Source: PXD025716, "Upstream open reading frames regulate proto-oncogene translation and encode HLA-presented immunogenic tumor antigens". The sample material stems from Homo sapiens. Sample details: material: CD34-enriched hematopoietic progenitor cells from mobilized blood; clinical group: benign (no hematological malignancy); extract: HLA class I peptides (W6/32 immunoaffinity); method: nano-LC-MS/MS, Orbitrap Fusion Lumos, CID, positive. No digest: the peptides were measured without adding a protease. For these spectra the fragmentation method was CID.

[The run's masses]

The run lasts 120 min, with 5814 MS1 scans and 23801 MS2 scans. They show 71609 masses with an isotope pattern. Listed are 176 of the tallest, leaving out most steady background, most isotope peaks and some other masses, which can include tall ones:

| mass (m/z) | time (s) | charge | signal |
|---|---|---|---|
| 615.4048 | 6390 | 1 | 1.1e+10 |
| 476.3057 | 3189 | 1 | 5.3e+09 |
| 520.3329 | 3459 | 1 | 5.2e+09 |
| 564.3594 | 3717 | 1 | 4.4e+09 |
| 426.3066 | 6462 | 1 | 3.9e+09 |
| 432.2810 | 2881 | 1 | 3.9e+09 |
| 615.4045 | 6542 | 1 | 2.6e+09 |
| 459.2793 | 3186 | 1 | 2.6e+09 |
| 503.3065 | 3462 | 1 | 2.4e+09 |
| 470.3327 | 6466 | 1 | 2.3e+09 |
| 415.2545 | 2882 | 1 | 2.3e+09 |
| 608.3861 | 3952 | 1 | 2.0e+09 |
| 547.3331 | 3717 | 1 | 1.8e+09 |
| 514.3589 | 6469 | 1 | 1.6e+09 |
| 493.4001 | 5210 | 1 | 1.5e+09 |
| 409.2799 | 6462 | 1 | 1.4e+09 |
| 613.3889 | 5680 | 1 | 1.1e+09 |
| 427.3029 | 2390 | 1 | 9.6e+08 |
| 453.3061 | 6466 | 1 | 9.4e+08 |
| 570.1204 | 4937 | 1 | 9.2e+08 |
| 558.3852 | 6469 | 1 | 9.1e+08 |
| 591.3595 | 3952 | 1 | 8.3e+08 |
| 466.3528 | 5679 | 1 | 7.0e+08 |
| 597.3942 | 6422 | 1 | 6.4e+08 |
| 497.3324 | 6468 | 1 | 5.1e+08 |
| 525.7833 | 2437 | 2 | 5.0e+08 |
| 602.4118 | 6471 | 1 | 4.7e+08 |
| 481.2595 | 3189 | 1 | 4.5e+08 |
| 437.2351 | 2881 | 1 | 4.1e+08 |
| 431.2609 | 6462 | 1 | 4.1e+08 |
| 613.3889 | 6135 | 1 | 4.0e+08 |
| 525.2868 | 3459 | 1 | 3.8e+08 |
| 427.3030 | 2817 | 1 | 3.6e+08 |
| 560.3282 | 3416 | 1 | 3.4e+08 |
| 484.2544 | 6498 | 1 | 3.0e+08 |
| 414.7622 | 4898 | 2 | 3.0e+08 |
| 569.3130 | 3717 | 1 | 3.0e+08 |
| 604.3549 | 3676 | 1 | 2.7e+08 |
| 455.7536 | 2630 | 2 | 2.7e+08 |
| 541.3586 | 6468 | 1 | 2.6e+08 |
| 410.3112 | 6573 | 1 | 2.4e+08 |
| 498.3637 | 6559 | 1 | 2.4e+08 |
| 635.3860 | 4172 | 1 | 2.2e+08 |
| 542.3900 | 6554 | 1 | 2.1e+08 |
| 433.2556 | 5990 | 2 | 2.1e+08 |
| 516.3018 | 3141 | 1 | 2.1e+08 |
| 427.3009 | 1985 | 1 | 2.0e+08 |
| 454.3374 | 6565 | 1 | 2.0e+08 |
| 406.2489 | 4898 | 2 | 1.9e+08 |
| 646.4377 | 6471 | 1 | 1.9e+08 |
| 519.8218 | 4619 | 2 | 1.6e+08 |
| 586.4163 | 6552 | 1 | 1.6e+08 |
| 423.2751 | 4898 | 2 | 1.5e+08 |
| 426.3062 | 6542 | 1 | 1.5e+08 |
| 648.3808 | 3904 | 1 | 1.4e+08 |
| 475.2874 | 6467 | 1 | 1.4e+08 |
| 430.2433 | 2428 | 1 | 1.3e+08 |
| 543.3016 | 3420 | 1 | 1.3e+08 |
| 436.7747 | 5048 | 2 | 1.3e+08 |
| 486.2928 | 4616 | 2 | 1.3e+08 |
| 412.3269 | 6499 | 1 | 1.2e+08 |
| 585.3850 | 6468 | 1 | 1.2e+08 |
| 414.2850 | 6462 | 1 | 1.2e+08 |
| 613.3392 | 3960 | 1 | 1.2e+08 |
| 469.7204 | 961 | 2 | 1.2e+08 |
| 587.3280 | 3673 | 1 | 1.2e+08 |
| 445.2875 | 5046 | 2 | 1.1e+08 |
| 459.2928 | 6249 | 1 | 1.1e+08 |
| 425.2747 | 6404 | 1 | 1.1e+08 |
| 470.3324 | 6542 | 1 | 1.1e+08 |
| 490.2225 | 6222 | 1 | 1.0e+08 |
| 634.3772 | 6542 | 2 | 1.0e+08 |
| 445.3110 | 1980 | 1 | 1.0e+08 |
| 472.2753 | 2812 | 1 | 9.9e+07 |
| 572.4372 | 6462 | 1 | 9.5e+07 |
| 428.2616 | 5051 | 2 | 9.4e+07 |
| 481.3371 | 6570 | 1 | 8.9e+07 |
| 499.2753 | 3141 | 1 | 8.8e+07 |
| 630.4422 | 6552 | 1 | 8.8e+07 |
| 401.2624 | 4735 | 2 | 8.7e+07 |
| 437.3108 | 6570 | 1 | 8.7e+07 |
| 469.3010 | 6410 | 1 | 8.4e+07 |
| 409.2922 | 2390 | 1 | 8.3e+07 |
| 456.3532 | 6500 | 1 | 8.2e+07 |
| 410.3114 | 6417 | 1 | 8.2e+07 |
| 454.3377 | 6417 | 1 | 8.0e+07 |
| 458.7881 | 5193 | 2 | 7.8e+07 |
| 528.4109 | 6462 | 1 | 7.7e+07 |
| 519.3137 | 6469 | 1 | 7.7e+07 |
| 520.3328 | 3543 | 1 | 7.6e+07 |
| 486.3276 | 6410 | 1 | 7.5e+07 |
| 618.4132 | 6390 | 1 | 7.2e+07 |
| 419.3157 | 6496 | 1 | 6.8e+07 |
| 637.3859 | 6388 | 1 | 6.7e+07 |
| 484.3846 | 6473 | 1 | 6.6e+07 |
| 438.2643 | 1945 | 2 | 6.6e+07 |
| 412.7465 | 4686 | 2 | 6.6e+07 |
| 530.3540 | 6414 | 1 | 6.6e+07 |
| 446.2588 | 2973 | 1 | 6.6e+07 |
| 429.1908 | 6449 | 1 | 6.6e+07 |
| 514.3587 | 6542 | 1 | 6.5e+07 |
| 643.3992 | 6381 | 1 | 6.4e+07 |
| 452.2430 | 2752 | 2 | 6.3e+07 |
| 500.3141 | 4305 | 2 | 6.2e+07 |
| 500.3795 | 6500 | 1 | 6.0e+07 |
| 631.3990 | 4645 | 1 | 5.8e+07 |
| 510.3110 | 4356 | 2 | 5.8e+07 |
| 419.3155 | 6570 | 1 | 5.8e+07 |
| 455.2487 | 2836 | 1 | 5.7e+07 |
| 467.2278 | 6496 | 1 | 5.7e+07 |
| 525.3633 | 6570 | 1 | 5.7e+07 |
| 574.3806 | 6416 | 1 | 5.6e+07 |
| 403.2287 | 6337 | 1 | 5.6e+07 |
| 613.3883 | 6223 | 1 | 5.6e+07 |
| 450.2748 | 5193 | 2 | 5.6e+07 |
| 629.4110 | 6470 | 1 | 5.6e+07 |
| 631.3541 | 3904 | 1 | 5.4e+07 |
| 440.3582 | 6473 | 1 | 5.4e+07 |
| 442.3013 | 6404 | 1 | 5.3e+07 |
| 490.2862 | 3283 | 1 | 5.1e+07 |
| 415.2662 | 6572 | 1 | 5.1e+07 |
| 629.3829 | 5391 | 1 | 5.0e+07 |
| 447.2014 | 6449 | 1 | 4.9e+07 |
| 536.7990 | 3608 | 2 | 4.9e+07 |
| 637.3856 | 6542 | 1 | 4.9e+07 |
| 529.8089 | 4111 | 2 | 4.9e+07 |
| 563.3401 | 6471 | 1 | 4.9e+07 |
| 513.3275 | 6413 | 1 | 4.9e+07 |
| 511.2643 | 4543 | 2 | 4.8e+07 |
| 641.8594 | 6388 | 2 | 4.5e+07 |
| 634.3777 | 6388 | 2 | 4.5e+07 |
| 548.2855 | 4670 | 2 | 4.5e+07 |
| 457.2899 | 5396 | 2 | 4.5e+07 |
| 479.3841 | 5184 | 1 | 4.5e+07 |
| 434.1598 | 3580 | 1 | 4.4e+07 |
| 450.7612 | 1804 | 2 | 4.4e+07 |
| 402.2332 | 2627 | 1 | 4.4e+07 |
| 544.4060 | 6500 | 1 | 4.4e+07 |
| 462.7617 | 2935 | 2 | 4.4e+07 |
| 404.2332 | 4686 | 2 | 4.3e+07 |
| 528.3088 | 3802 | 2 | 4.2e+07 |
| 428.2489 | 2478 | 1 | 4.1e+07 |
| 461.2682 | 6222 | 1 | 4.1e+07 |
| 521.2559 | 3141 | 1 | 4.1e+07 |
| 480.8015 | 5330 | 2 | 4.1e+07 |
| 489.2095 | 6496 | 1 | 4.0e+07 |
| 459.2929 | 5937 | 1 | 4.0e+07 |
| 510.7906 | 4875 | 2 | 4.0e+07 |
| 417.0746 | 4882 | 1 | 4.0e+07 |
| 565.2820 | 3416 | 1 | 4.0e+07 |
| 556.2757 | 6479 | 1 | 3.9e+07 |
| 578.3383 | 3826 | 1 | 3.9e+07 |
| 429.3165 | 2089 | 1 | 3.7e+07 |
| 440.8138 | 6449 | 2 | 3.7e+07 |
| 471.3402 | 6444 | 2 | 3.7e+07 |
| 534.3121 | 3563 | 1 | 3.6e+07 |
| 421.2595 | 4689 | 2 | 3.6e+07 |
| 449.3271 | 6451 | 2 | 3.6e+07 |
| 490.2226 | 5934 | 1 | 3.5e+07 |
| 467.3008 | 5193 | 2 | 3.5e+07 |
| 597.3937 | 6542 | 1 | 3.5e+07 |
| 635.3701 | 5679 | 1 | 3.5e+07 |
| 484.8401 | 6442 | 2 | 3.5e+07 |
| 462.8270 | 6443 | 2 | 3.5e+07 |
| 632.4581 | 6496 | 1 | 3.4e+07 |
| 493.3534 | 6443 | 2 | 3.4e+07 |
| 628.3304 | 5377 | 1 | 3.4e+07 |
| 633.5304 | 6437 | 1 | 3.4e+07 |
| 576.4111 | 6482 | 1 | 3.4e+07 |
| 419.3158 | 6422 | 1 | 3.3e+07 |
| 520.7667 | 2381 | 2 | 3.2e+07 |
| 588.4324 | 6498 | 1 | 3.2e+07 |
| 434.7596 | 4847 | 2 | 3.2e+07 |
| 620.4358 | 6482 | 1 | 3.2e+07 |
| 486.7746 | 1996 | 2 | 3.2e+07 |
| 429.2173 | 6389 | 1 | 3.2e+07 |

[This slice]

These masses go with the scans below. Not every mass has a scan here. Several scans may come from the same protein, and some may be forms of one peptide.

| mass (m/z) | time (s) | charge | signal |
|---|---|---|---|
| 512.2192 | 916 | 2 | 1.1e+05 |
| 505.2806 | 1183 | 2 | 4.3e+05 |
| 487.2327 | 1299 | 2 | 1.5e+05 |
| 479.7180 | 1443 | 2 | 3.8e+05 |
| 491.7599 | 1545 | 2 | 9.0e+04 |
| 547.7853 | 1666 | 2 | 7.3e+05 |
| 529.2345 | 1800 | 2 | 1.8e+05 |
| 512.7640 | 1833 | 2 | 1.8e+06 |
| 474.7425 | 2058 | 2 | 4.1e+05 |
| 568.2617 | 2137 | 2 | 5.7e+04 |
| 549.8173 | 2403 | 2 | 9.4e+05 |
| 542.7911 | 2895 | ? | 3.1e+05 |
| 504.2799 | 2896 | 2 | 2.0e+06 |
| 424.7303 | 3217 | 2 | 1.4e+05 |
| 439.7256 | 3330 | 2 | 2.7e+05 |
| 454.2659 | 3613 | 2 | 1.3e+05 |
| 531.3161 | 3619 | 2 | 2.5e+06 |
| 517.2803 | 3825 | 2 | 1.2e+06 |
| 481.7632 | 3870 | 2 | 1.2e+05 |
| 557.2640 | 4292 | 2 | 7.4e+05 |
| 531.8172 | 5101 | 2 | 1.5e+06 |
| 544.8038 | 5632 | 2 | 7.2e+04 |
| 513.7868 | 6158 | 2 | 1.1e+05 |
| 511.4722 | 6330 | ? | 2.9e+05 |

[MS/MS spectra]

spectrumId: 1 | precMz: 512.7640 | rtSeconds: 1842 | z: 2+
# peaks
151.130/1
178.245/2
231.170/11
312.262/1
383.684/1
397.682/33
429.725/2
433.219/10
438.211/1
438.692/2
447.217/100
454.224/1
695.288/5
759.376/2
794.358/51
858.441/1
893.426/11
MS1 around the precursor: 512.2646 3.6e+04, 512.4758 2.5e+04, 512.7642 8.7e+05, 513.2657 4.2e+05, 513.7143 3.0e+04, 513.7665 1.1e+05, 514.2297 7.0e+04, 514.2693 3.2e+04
Top hit: HHYEGAVVI
Match confidence: highly likely
Alternatives: none
Fragment matches: 231.170 is y2; 695.288 is b6; 794.358 is b7; 397.682 is b7 2+; 893.426 is b8; 447.217 is b8 2+; 438.211 is b8-H2O 2+

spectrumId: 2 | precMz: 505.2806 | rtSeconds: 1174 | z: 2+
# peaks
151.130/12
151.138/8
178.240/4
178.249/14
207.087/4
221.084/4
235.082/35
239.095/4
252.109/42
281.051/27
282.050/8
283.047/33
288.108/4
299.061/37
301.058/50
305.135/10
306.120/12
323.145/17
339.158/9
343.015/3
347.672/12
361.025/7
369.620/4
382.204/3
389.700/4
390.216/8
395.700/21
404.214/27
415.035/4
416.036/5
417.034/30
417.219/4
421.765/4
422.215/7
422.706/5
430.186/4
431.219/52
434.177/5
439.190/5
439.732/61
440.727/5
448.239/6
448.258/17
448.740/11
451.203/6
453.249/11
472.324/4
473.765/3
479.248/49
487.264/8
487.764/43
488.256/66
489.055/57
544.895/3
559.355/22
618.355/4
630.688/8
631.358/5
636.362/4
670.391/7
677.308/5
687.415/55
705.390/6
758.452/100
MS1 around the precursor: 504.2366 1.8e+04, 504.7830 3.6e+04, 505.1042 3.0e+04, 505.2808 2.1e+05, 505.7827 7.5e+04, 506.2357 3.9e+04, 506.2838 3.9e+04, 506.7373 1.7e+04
Top hit: NHAQSRIAL
Match confidence: almost certain
Alternatives: none
Fragment matches: 472.324 is y4; 559.355 is y5; 687.415 is y6; 758.452 is y7; 448.258 is y8 2+; 252.109 is b2; 323.145 is b3; 451.203 is b4; 347.672 is b6 2+; 404.214 is b7 2+; 439.732 is b8 2+; 670.391 is y6-NH3; 235.082 is b2-NH3; 305.135 is b3-H2O; 306.120 is b3-NH3; 434.177 is b4-NH3; 677.308 is b6-NH3; 339.158 is b6-NH3 2+; 395.700 is b7-NH3 2+; 431.219 is b8-NH3 2+

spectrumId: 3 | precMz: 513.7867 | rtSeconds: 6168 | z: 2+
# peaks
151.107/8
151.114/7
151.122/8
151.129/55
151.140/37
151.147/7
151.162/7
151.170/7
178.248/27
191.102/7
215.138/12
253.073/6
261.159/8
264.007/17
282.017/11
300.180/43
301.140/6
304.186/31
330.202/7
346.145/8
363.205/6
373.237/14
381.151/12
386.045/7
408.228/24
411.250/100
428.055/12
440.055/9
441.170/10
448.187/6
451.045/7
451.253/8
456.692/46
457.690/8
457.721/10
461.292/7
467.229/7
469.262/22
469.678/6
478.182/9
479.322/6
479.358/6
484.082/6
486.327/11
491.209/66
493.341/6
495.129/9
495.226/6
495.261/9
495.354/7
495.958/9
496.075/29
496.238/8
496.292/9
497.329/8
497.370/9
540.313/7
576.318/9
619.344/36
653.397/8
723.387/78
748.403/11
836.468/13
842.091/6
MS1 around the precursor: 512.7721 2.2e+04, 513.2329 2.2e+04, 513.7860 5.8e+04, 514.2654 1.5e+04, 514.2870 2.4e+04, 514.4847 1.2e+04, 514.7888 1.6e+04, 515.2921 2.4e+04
Top hit: FLFPAFLTA
Match confidence: almost certain
Alternatives: none
Fragment matches: 191.102 is y2; 304.186 is y3; 451.253 is y4; 619.344 is y6; 261.159 is b2; 408.228 is b3; 576.318 is b5; 723.387 is b6; 836.468 is b7; 748.403 is y7-H2O

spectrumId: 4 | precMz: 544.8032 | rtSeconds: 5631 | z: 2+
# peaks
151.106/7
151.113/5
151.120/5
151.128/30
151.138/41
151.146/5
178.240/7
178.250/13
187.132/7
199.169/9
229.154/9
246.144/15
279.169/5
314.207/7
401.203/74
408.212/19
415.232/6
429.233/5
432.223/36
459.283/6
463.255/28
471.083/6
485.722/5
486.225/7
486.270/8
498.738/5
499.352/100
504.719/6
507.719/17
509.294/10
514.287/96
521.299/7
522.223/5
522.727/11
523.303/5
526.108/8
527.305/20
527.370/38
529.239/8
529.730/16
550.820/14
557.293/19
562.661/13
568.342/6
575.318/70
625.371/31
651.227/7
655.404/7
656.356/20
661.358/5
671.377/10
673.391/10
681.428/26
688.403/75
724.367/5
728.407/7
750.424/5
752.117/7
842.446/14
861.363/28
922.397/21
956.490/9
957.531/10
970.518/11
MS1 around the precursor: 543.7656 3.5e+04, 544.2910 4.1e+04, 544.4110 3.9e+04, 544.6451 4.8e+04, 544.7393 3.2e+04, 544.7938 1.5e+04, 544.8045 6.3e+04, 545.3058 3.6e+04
Top hit: SLLNFLPEGV
Match confidence: highly likely
Alternatives: none
Fragment matches: 401.203 is y4; 514.287 is y5; 661.358 is y6; 314.207 is b3; 575.318 is b5; 688.403 is b6; 671.377 is b6-NH3
Probable co-eluting peptide: SILDQVWNI, 2+, precursor 544.29. Ions: 246.144 is y2; 429.233 is b4; 432.223 is y3; 557.293 is b5; 842.446 is b7

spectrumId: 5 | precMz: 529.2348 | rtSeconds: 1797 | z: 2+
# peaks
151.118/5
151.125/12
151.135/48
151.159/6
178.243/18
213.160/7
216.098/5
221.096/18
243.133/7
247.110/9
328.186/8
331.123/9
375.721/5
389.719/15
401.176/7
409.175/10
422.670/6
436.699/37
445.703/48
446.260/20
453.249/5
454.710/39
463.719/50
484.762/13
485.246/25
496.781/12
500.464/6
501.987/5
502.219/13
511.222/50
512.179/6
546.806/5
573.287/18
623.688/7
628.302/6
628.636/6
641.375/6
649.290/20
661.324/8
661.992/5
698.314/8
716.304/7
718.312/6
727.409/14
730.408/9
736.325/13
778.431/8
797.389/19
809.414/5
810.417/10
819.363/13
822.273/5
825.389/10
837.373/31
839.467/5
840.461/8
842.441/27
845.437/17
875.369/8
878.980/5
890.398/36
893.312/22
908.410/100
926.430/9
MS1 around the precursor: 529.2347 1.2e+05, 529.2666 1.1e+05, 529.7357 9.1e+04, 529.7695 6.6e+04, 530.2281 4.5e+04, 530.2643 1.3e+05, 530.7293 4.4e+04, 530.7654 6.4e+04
Top hit: ERFSESTAM
Match confidence: almost certain
Alternatives: none
Fragment matches: 221.096 is y2; 409.175 is y4; 649.290 is b5; 736.325 is b6; 837.373 is b7; 908.410 is b8; 454.710 is b8 2+; 718.312 is b6-H2O; 819.363 is b7-H2O; 890.398 is b8-H2O; 445.703 is b8-H2O 2+
Probable co-eluting peptide: NRDVPNETL, 2+, precursor 529.27. Ions: 485.246 is b4; 573.287 is y5; 825.389 is b7; 926.430 is b8

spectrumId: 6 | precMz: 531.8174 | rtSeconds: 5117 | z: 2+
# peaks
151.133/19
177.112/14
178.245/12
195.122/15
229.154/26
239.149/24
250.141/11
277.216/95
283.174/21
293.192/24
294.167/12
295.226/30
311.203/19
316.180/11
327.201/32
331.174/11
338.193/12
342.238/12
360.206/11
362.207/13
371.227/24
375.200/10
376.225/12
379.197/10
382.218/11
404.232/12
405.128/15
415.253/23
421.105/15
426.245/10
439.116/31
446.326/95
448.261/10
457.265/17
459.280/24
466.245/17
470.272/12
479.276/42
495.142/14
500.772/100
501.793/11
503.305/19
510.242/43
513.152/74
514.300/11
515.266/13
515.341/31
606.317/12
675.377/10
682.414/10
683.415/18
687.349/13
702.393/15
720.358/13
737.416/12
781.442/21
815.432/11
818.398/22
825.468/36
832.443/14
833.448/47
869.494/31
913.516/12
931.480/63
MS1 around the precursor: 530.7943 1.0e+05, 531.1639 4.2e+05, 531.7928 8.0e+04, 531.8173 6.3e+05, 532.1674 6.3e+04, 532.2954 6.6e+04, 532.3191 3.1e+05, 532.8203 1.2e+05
Top hit: no peptide assigned

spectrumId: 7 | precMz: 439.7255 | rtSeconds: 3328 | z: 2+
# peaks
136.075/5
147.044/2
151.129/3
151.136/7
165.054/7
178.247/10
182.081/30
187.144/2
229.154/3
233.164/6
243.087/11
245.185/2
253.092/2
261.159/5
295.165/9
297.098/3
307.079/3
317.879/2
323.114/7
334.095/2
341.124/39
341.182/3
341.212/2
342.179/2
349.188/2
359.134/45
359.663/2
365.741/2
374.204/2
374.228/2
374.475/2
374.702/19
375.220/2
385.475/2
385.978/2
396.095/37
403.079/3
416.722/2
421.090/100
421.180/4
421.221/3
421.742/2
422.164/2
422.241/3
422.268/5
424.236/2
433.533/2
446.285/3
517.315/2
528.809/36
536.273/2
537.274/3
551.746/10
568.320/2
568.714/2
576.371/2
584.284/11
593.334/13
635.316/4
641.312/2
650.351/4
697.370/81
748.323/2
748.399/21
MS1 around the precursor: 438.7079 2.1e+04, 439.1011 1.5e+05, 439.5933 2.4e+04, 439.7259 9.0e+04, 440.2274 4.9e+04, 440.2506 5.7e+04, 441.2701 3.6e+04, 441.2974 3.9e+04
Top hit: MPAAGGVLY
Match confidence: highly likely
Alternatives: none
Fragment matches: 182.081 is y1; 295.165 is y2; 650.351 is y7; 584.284 is b7; 697.370 is b8; 136.075 is imm Y

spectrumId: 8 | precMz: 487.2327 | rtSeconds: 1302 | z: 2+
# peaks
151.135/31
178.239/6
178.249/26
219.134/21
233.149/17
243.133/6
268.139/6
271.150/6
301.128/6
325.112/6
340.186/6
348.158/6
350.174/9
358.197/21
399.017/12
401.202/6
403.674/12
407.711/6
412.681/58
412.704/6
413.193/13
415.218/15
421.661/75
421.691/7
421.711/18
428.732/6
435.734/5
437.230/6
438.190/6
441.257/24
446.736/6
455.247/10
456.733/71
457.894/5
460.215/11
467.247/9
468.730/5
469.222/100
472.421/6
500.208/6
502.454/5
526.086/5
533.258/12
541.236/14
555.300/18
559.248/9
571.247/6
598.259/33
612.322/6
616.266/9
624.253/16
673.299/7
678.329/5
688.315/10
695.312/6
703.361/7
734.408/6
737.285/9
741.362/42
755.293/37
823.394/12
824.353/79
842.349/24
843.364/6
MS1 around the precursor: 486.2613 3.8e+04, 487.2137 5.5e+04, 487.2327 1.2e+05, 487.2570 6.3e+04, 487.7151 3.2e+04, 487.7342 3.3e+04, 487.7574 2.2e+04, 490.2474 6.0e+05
Top hit: EREGSGPEL
Match confidence: almost certain
Alternatives: none
Fragment matches: 358.197 is y3; 415.218 is y4; 688.315 is y7; 559.248 is b5; 616.266 is b6; 243.133 is y2-H2O; 340.186 is y3-H2O; 268.139 is b2-H2O; 541.236 is b5-H2O; 598.259 is b6-H2O; 695.312 is b7-H2O; 348.158 is b7-H2O 2+; 824.353 is b8-H2O; 412.681 is b8-H2O 2+
Probable co-eluting peptide: NRAVNGETL, 2+, precursor 487.26. Ions: 233.149 is y2; 271.150 is b2; 441.257 is b4; 533.258 is y5; 555.300 is b5; 612.322 is b6; 703.361 is y7; 741.362 is b7

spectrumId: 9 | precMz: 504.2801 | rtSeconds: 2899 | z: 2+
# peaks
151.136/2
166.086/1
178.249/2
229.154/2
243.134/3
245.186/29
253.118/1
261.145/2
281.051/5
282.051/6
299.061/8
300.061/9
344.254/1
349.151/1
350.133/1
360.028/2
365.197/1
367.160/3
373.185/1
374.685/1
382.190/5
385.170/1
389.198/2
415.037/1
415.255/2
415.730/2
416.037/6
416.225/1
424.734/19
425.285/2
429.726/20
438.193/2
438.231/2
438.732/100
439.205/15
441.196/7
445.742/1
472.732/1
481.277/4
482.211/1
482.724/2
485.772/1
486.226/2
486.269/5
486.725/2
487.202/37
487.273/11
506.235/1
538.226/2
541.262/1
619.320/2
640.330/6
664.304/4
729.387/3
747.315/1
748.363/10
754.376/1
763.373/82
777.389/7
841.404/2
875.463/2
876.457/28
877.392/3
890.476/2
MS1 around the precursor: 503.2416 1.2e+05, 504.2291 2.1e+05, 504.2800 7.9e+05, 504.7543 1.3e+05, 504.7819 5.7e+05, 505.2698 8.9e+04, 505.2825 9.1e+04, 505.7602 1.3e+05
Top hit: FRSDSAVLL
Match confidence: almost certain
Alternatives: none
Fragment matches: 245.186 is y2; 344.254 is y3; 506.235 is b4; 664.304 is b6; 763.373 is b7; 382.190 is b7 2+; 876.457 is b8; 438.732 is b8 2+; 373.185 is b7-H2O 2+; 429.726 is b8-H2O 2+

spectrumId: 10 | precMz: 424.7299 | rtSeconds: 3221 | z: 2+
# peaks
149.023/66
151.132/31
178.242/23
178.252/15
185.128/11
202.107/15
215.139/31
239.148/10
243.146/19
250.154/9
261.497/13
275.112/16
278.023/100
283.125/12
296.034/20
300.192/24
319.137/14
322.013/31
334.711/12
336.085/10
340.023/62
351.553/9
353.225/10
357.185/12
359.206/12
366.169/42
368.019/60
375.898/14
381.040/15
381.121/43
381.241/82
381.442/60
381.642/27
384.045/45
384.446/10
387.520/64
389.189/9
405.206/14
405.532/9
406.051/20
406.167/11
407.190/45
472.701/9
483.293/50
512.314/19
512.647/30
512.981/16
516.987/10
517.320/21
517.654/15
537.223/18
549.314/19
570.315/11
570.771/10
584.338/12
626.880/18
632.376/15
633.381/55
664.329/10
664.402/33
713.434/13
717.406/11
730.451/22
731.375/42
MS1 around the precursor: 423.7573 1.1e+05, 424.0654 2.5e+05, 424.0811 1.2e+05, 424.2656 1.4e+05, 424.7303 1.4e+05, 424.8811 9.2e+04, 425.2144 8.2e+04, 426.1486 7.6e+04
Top hit: ALAGGITM(ox)V
Match confidence: about even
Alternatives: none
Fragment matches: 366.169 is y3; 664.329 is y7; 185.128 is b2; 483.293 is b6; 584.338 is b7; 731.375 is b8

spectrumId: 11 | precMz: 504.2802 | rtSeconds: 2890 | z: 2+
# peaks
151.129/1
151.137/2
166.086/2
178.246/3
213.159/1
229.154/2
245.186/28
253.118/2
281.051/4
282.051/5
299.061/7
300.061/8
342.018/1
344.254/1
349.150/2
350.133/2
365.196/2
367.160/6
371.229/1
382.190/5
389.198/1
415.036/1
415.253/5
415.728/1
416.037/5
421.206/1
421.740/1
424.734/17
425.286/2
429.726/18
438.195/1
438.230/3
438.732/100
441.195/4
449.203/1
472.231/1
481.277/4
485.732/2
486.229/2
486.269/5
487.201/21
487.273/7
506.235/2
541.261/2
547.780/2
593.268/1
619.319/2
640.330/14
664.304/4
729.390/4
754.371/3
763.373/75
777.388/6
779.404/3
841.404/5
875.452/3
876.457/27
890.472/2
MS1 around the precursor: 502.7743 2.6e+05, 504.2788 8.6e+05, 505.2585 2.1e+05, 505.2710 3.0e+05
The same precursor as scan 9 and at about the same time. The peaks in common include scan 9's b4, b6, b7, b7 2+, b8, b8 2+, y2 and y3.
Top hit: FRSDSAVLL
Match confidence: almost certain
Alternatives: none
Fragment matches: 245.186 is y2; 344.254 is y3; 506.235 is b4; 593.268 is b5; 664.304 is b6; 763.373 is b7; 382.190 is b7 2+; 876.457 is b8; 438.732 is b8 2+; 421.740 is y8-H2O 2+; 429.726 is b8-H2O 2+; 213.159 is int. VL; 371.229 is int. SAVL

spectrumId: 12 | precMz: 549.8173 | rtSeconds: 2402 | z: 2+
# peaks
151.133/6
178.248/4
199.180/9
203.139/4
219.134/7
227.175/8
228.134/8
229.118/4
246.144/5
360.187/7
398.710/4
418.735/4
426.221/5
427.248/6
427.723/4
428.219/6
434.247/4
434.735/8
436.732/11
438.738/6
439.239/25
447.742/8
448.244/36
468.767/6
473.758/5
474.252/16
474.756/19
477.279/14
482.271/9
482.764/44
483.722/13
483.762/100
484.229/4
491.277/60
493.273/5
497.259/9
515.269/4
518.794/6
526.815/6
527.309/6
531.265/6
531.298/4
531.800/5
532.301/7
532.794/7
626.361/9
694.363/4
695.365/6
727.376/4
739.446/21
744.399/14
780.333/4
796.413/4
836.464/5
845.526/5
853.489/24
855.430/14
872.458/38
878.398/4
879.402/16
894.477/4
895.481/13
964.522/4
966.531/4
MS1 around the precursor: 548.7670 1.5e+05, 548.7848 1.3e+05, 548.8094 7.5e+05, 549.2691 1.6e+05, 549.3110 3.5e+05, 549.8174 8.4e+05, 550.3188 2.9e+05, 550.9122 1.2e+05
Top hit: ILQDRLNQV
Match confidence: almost certain
Alternatives: none
Fragment matches: 246.144 is y2; 360.187 is y3; 744.399 is y6; 872.458 is y7; 436.732 is y7 2+; 493.273 is y8 2+; 227.175 is b2; 626.361 is b5; 739.446 is b6; 853.489 is b7; 427.248 is b7 2+; 491.277 is b8 2+; 228.134 is y2-H2O; 229.118 is y2-NH3; 727.376 is y6-NH3; 855.430 is y7-NH3; 427.723 is y7-H2O 2+; 428.219 is y7-NH3 2+; 836.464 is b7-NH3; 418.735 is b7-NH3 2+; 964.522 is b8-NH3; 482.271 is b8-H2O 2+; 482.764 is b8-NH3 2+; 199.180 is a2

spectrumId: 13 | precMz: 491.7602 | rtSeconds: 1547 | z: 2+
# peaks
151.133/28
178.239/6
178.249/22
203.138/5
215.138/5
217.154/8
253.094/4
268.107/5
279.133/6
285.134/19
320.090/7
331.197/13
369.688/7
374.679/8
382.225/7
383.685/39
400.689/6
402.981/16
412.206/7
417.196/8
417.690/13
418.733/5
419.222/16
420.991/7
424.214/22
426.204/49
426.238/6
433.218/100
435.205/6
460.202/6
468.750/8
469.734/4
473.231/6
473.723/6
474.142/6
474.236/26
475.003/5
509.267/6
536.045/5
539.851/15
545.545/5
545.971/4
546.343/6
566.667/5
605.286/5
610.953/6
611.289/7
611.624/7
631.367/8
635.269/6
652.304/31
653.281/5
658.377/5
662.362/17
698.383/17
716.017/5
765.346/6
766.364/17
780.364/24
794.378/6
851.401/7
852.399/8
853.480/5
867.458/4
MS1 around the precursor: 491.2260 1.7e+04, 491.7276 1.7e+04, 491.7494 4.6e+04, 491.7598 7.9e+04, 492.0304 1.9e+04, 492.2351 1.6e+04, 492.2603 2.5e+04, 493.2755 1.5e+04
Top hit: FHSSGHIVV
Match confidence: more likely than not
Alternatives: none
Fragment matches: 217.154 is y2; 698.383 is y7; 285.134 is b2; 653.281 is b6; 766.364 is b7; 383.685 is b7 2+; 433.218 is b8 2+; 635.269 is b6-H2O; 374.679 is b7-H2O 2+; 424.214 is b8-H2O 2+
Probable co-eluting peptide: THDQAVQAL, 2+, precursor 491.75. Ions: 203.138 is y2; 331.197 is y3; 652.304 is b6; 780.364 is b7; 851.401 is b8

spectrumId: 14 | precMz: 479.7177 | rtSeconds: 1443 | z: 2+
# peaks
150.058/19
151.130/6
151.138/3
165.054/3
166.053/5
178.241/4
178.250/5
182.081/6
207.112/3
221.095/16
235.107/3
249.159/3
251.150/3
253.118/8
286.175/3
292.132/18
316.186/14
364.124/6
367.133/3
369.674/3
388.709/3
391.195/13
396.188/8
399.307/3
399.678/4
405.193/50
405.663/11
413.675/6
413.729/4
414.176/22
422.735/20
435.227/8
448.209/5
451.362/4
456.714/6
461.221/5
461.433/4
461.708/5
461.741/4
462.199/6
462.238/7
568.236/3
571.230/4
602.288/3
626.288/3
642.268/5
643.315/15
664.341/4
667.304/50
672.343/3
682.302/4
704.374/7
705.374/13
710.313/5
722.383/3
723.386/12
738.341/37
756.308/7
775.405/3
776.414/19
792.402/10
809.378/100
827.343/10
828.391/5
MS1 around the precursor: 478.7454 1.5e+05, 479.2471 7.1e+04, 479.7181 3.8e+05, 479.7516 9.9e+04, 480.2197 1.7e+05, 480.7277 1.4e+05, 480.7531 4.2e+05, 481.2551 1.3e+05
Top hit: THEEAVAAM
Match confidence: almost certain
Alternatives: none
Fragment matches: 150.058 is y1; 221.095 is y2; 292.132 is y3; 462.238 is y5; 568.236 is b5; 667.304 is b6; 738.341 is b7; 369.674 is b7 2+; 809.378 is b8; 405.193 is b8 2+; 396.188 is b8-H2O 2+

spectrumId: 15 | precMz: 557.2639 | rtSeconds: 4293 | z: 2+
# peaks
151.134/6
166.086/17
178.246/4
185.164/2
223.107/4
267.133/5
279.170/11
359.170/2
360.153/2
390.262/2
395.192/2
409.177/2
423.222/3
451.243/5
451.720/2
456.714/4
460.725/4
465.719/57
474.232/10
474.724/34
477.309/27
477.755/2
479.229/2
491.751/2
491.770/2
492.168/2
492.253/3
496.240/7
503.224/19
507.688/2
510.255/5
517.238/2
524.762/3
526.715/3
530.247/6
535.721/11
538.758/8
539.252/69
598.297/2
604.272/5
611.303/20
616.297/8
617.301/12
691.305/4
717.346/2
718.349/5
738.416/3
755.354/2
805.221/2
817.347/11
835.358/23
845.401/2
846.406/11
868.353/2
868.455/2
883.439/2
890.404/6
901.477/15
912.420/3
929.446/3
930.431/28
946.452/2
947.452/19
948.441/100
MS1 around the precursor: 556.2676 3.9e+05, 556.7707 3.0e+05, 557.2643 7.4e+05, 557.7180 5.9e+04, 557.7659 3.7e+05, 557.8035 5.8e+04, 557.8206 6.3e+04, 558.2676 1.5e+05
Top hit: NPFGSTSGSLF
Match confidence: almost certain
Alternatives: none
Fragment matches: 166.086 is y1; 279.170 is y2; 423.222 is y4; 510.255 is y5; 611.303 is y6; 755.354 is y8; 359.170 is b3; 503.224 is b5; 604.272 is b6; 691.305 is b7; 835.358 is b9; 948.441 is b10; 817.347 is b9-H2O; 930.431 is b10-H2O
Probable co-eluting peptide: FPEELTQTF, 2+, precursor 556.27. Ions: 267.133 is y2; 395.192 is y3; 496.240 is y4; 616.297 is b5; 717.346 is b6; 845.401 is b7; 946.452 is b8

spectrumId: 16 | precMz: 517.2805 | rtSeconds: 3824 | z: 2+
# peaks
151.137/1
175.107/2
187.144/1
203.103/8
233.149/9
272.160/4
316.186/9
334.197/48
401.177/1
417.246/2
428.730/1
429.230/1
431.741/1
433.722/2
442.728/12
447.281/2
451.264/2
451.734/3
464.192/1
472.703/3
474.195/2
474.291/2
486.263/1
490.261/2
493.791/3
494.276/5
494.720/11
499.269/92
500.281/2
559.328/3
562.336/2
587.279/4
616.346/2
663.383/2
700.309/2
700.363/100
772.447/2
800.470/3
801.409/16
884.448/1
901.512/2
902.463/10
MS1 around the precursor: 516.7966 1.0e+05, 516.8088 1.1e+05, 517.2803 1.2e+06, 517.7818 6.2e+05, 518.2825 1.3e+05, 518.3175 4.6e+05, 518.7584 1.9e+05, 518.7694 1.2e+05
Top hit: no confident match

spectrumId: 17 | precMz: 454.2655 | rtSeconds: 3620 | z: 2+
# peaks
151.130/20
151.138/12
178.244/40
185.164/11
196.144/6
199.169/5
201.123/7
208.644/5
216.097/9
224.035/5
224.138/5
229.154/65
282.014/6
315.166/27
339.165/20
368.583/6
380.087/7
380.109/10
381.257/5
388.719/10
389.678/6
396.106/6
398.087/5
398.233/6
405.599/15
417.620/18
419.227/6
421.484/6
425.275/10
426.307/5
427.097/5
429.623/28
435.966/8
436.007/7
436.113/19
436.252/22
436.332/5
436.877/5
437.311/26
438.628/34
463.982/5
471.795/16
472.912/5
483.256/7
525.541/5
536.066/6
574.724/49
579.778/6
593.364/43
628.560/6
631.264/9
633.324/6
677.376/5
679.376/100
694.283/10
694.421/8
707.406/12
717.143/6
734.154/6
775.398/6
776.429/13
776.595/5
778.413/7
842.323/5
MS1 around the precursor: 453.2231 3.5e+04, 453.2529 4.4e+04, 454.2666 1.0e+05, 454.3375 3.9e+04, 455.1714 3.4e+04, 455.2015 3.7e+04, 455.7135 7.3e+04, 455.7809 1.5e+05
Top hit: SQVPAPVPL
Match confidence: almost certain
Alternatives: none
Fragment matches: 229.154 is y2; 425.275 is y4; 593.364 is y6; 216.097 is b2; 315.166 is b3; 483.256 is b5; 679.376 is b7; 776.429 is b8

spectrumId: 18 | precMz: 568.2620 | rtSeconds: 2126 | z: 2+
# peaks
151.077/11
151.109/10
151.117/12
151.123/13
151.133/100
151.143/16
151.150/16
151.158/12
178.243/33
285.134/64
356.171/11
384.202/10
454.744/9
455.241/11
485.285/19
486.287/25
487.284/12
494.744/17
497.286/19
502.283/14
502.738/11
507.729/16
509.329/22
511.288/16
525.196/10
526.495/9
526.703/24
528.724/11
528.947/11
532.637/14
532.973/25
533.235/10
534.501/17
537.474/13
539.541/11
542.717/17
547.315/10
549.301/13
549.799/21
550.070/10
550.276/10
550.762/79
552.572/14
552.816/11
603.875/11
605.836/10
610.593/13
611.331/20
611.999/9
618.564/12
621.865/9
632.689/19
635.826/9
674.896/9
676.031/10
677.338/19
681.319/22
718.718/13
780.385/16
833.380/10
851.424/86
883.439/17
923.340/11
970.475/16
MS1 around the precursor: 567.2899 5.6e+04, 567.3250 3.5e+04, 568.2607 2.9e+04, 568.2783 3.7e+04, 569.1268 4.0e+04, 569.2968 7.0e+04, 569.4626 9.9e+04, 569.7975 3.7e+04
Top hit: FHVINTGNSM(ox)
Match confidence: highly likely
Alternatives: none
Fragment matches: 525.196 is y5; 285.134 is b2; 384.202 is b3; 497.286 is b4; 611.331 is b5; 883.439 is b8; 970.475 is b9; 833.380 is y8-H2O

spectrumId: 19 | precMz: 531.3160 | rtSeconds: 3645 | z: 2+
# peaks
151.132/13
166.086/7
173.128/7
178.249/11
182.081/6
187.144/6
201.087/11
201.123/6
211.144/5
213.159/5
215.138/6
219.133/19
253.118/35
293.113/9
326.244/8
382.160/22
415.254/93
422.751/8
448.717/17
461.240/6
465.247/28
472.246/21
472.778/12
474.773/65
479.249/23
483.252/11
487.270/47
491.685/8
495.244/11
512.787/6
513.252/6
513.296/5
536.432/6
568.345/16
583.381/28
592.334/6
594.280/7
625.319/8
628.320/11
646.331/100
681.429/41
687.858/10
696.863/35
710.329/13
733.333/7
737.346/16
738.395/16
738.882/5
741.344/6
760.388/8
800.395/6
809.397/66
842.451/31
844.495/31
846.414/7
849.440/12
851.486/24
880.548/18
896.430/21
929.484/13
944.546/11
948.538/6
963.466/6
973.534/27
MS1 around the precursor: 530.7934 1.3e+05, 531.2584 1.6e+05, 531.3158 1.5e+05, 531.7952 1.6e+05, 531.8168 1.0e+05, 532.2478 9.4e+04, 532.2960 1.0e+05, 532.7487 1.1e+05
Top hit: LPLLKSDLY
Match confidence: highly likely
Alternatives: none
Fragment matches: 182.081 is y1; 625.319 is y5; 738.395 is y6; 851.486 is y7; 948.538 is y8; 474.773 is y8 2+; 211.144 is b2; 880.548 is b8
Probable co-eluting peptide: VIINQIYEA, 2+, precursor 531.80. Ions: 213.159 is b2; 326.244 is b3; 382.160 is y3; 495.244 is y4; 568.345 is b5; 681.429 is b6; 737.346 is y6; 844.495 is b7; 973.534 is b8

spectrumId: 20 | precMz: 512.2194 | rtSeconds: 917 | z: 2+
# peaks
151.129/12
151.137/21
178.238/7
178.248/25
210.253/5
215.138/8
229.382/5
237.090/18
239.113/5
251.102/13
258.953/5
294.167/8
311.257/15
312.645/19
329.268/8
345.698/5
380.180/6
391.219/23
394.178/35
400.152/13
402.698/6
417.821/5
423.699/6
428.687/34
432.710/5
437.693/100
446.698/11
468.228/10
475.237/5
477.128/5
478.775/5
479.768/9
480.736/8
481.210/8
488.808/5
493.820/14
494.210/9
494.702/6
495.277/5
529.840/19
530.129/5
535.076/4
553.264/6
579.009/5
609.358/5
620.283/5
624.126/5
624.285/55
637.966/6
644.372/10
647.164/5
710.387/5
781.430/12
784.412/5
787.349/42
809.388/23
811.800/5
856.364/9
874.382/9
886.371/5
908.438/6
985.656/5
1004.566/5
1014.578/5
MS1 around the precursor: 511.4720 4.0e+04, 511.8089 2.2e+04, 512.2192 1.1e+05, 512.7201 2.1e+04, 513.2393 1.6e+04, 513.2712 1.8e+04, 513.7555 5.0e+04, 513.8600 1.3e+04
Top hit: HRGSADYSM
Match confidence: almost certain
Alternatives: none
Fragment matches: 237.090 is y2; 400.152 is y3; 886.371 is y8; 294.167 is b2; 624.285 is b6; 312.645 is b6 2+; 787.349 is b7; 394.178 is b7 2+; 874.382 is b8; 437.693 is b8 2+; 856.364 is b8-H2O; 428.687 is b8-H2O 2+; 251.102 is int. YS

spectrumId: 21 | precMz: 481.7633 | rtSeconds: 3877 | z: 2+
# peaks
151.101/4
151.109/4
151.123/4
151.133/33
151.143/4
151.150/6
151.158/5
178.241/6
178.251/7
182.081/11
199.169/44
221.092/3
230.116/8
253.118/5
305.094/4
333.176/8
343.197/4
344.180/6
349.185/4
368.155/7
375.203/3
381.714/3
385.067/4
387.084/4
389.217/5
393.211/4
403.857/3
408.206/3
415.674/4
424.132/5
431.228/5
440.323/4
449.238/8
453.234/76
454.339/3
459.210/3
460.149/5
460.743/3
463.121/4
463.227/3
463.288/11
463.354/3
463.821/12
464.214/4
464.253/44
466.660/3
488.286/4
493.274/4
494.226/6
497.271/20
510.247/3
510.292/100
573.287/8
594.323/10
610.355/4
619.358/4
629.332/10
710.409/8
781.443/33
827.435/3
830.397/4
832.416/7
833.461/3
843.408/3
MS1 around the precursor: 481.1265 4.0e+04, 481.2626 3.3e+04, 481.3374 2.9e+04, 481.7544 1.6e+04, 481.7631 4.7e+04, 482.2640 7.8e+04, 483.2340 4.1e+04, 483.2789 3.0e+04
Top hit: LPEGITVAY
Match confidence: more likely than not
Alternatives: none
Fragment matches: 182.081 is y1; 253.118 is y2; 453.234 is y4; 510.292 is b5; 710.409 is b7; 781.443 is b8

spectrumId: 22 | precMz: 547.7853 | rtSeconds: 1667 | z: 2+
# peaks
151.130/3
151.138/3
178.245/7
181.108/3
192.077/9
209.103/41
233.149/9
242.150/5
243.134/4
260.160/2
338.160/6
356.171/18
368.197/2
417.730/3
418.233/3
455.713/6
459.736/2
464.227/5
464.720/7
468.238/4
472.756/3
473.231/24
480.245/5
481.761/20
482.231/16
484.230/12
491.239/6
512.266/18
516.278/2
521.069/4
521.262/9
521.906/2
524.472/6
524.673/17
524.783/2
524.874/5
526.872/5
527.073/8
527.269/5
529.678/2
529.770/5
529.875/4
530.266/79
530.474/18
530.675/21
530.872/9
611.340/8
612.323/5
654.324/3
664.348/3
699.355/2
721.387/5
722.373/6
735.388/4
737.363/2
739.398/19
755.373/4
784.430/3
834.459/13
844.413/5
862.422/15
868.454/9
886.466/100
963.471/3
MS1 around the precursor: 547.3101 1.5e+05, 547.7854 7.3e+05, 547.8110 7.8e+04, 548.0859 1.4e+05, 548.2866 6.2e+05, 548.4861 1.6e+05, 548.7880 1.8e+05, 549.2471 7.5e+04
Top hit: AHFQKSYTL
Match confidence: almost certain
Alternatives: none
Fragment matches: 233.149 is y2; 611.340 is y5; 739.398 is y6; 886.466 is y7; 512.266 is y8 2+; 209.103 is b2; 356.171 is b3; 484.230 is b4; 612.323 is b5; 699.355 is b6; 862.422 is b7; 963.471 is b8; 721.387 is y6-H2O; 722.373 is y6-NH3; 868.454 is y7-H2O; 338.160 is b3-H2O; 844.413 is b7-H2O; 473.231 is b8-H2O 2+; 181.108 is a2; 480.245 is int. KSYT

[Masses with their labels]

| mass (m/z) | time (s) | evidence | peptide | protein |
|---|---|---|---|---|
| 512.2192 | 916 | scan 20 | HRGSADYSM | TLE3 |
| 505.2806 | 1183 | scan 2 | NHAQSRIAL | SRRM2 |
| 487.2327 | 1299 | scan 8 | EREGSGPEL | ZFYVE27 |
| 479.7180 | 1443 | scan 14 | THEEAVAAM | HNRNPF |
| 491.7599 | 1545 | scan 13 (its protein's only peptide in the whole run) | FHSSGHIVV (uncertain) | PREX2, if the peptide is right (rests on one peptide) |
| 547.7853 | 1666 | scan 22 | AHFQKSYTL | IFT27 |
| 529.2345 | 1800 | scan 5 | ERFSESTAM | FMNL1 |
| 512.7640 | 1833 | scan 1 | HHYEGAVVI | GMPS |
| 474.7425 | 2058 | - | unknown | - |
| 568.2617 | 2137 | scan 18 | FHVINTGNSM(ox) | ITGA4 |
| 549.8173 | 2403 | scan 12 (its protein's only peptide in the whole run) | ILQDRLNQV | CDC6 (rests on one peptide) |
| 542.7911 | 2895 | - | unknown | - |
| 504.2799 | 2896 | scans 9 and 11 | FRSDSAVLL | ITGA4 |
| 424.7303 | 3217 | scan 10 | ALAGGITM(ox)V (only a guess) | CAD, if the peptide is right |
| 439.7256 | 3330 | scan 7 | MPAAGGVLY | HGS |
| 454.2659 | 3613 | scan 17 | SQVPAPVPL | SRRM2 |
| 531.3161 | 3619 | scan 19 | LPLLKSDLY | GART |
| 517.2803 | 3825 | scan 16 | unknown | - |
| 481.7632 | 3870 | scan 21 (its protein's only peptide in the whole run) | LPEGITVAY (uncertain) | UBA5, if the peptide is right (rests on one peptide) |
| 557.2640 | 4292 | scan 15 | NPFGSTSGSLF | NUP98 |
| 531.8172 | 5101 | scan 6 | unknown | - |
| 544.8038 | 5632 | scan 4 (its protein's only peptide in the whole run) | SLLNFLPEGV | TENT5C (rests on one peptide) |
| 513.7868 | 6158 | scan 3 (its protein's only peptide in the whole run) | FLFPAFLTA | F2RL1 (rests on one peptide) |
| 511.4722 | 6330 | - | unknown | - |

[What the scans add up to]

- Scans 2 and 17: 2 peptides of Serine/arginine repetitive matrix protein 2 (SRRM2, Q9UQ35). These scans cover residues 2175-2183 and 2209-2217 of its 2752 residues.
- Scans 9, 11 and 18: 2 peptides of Integrin alpha-4 (ITGA4, P13612). These scans cover residues 453-461 and 809-818 of its 1032 residues.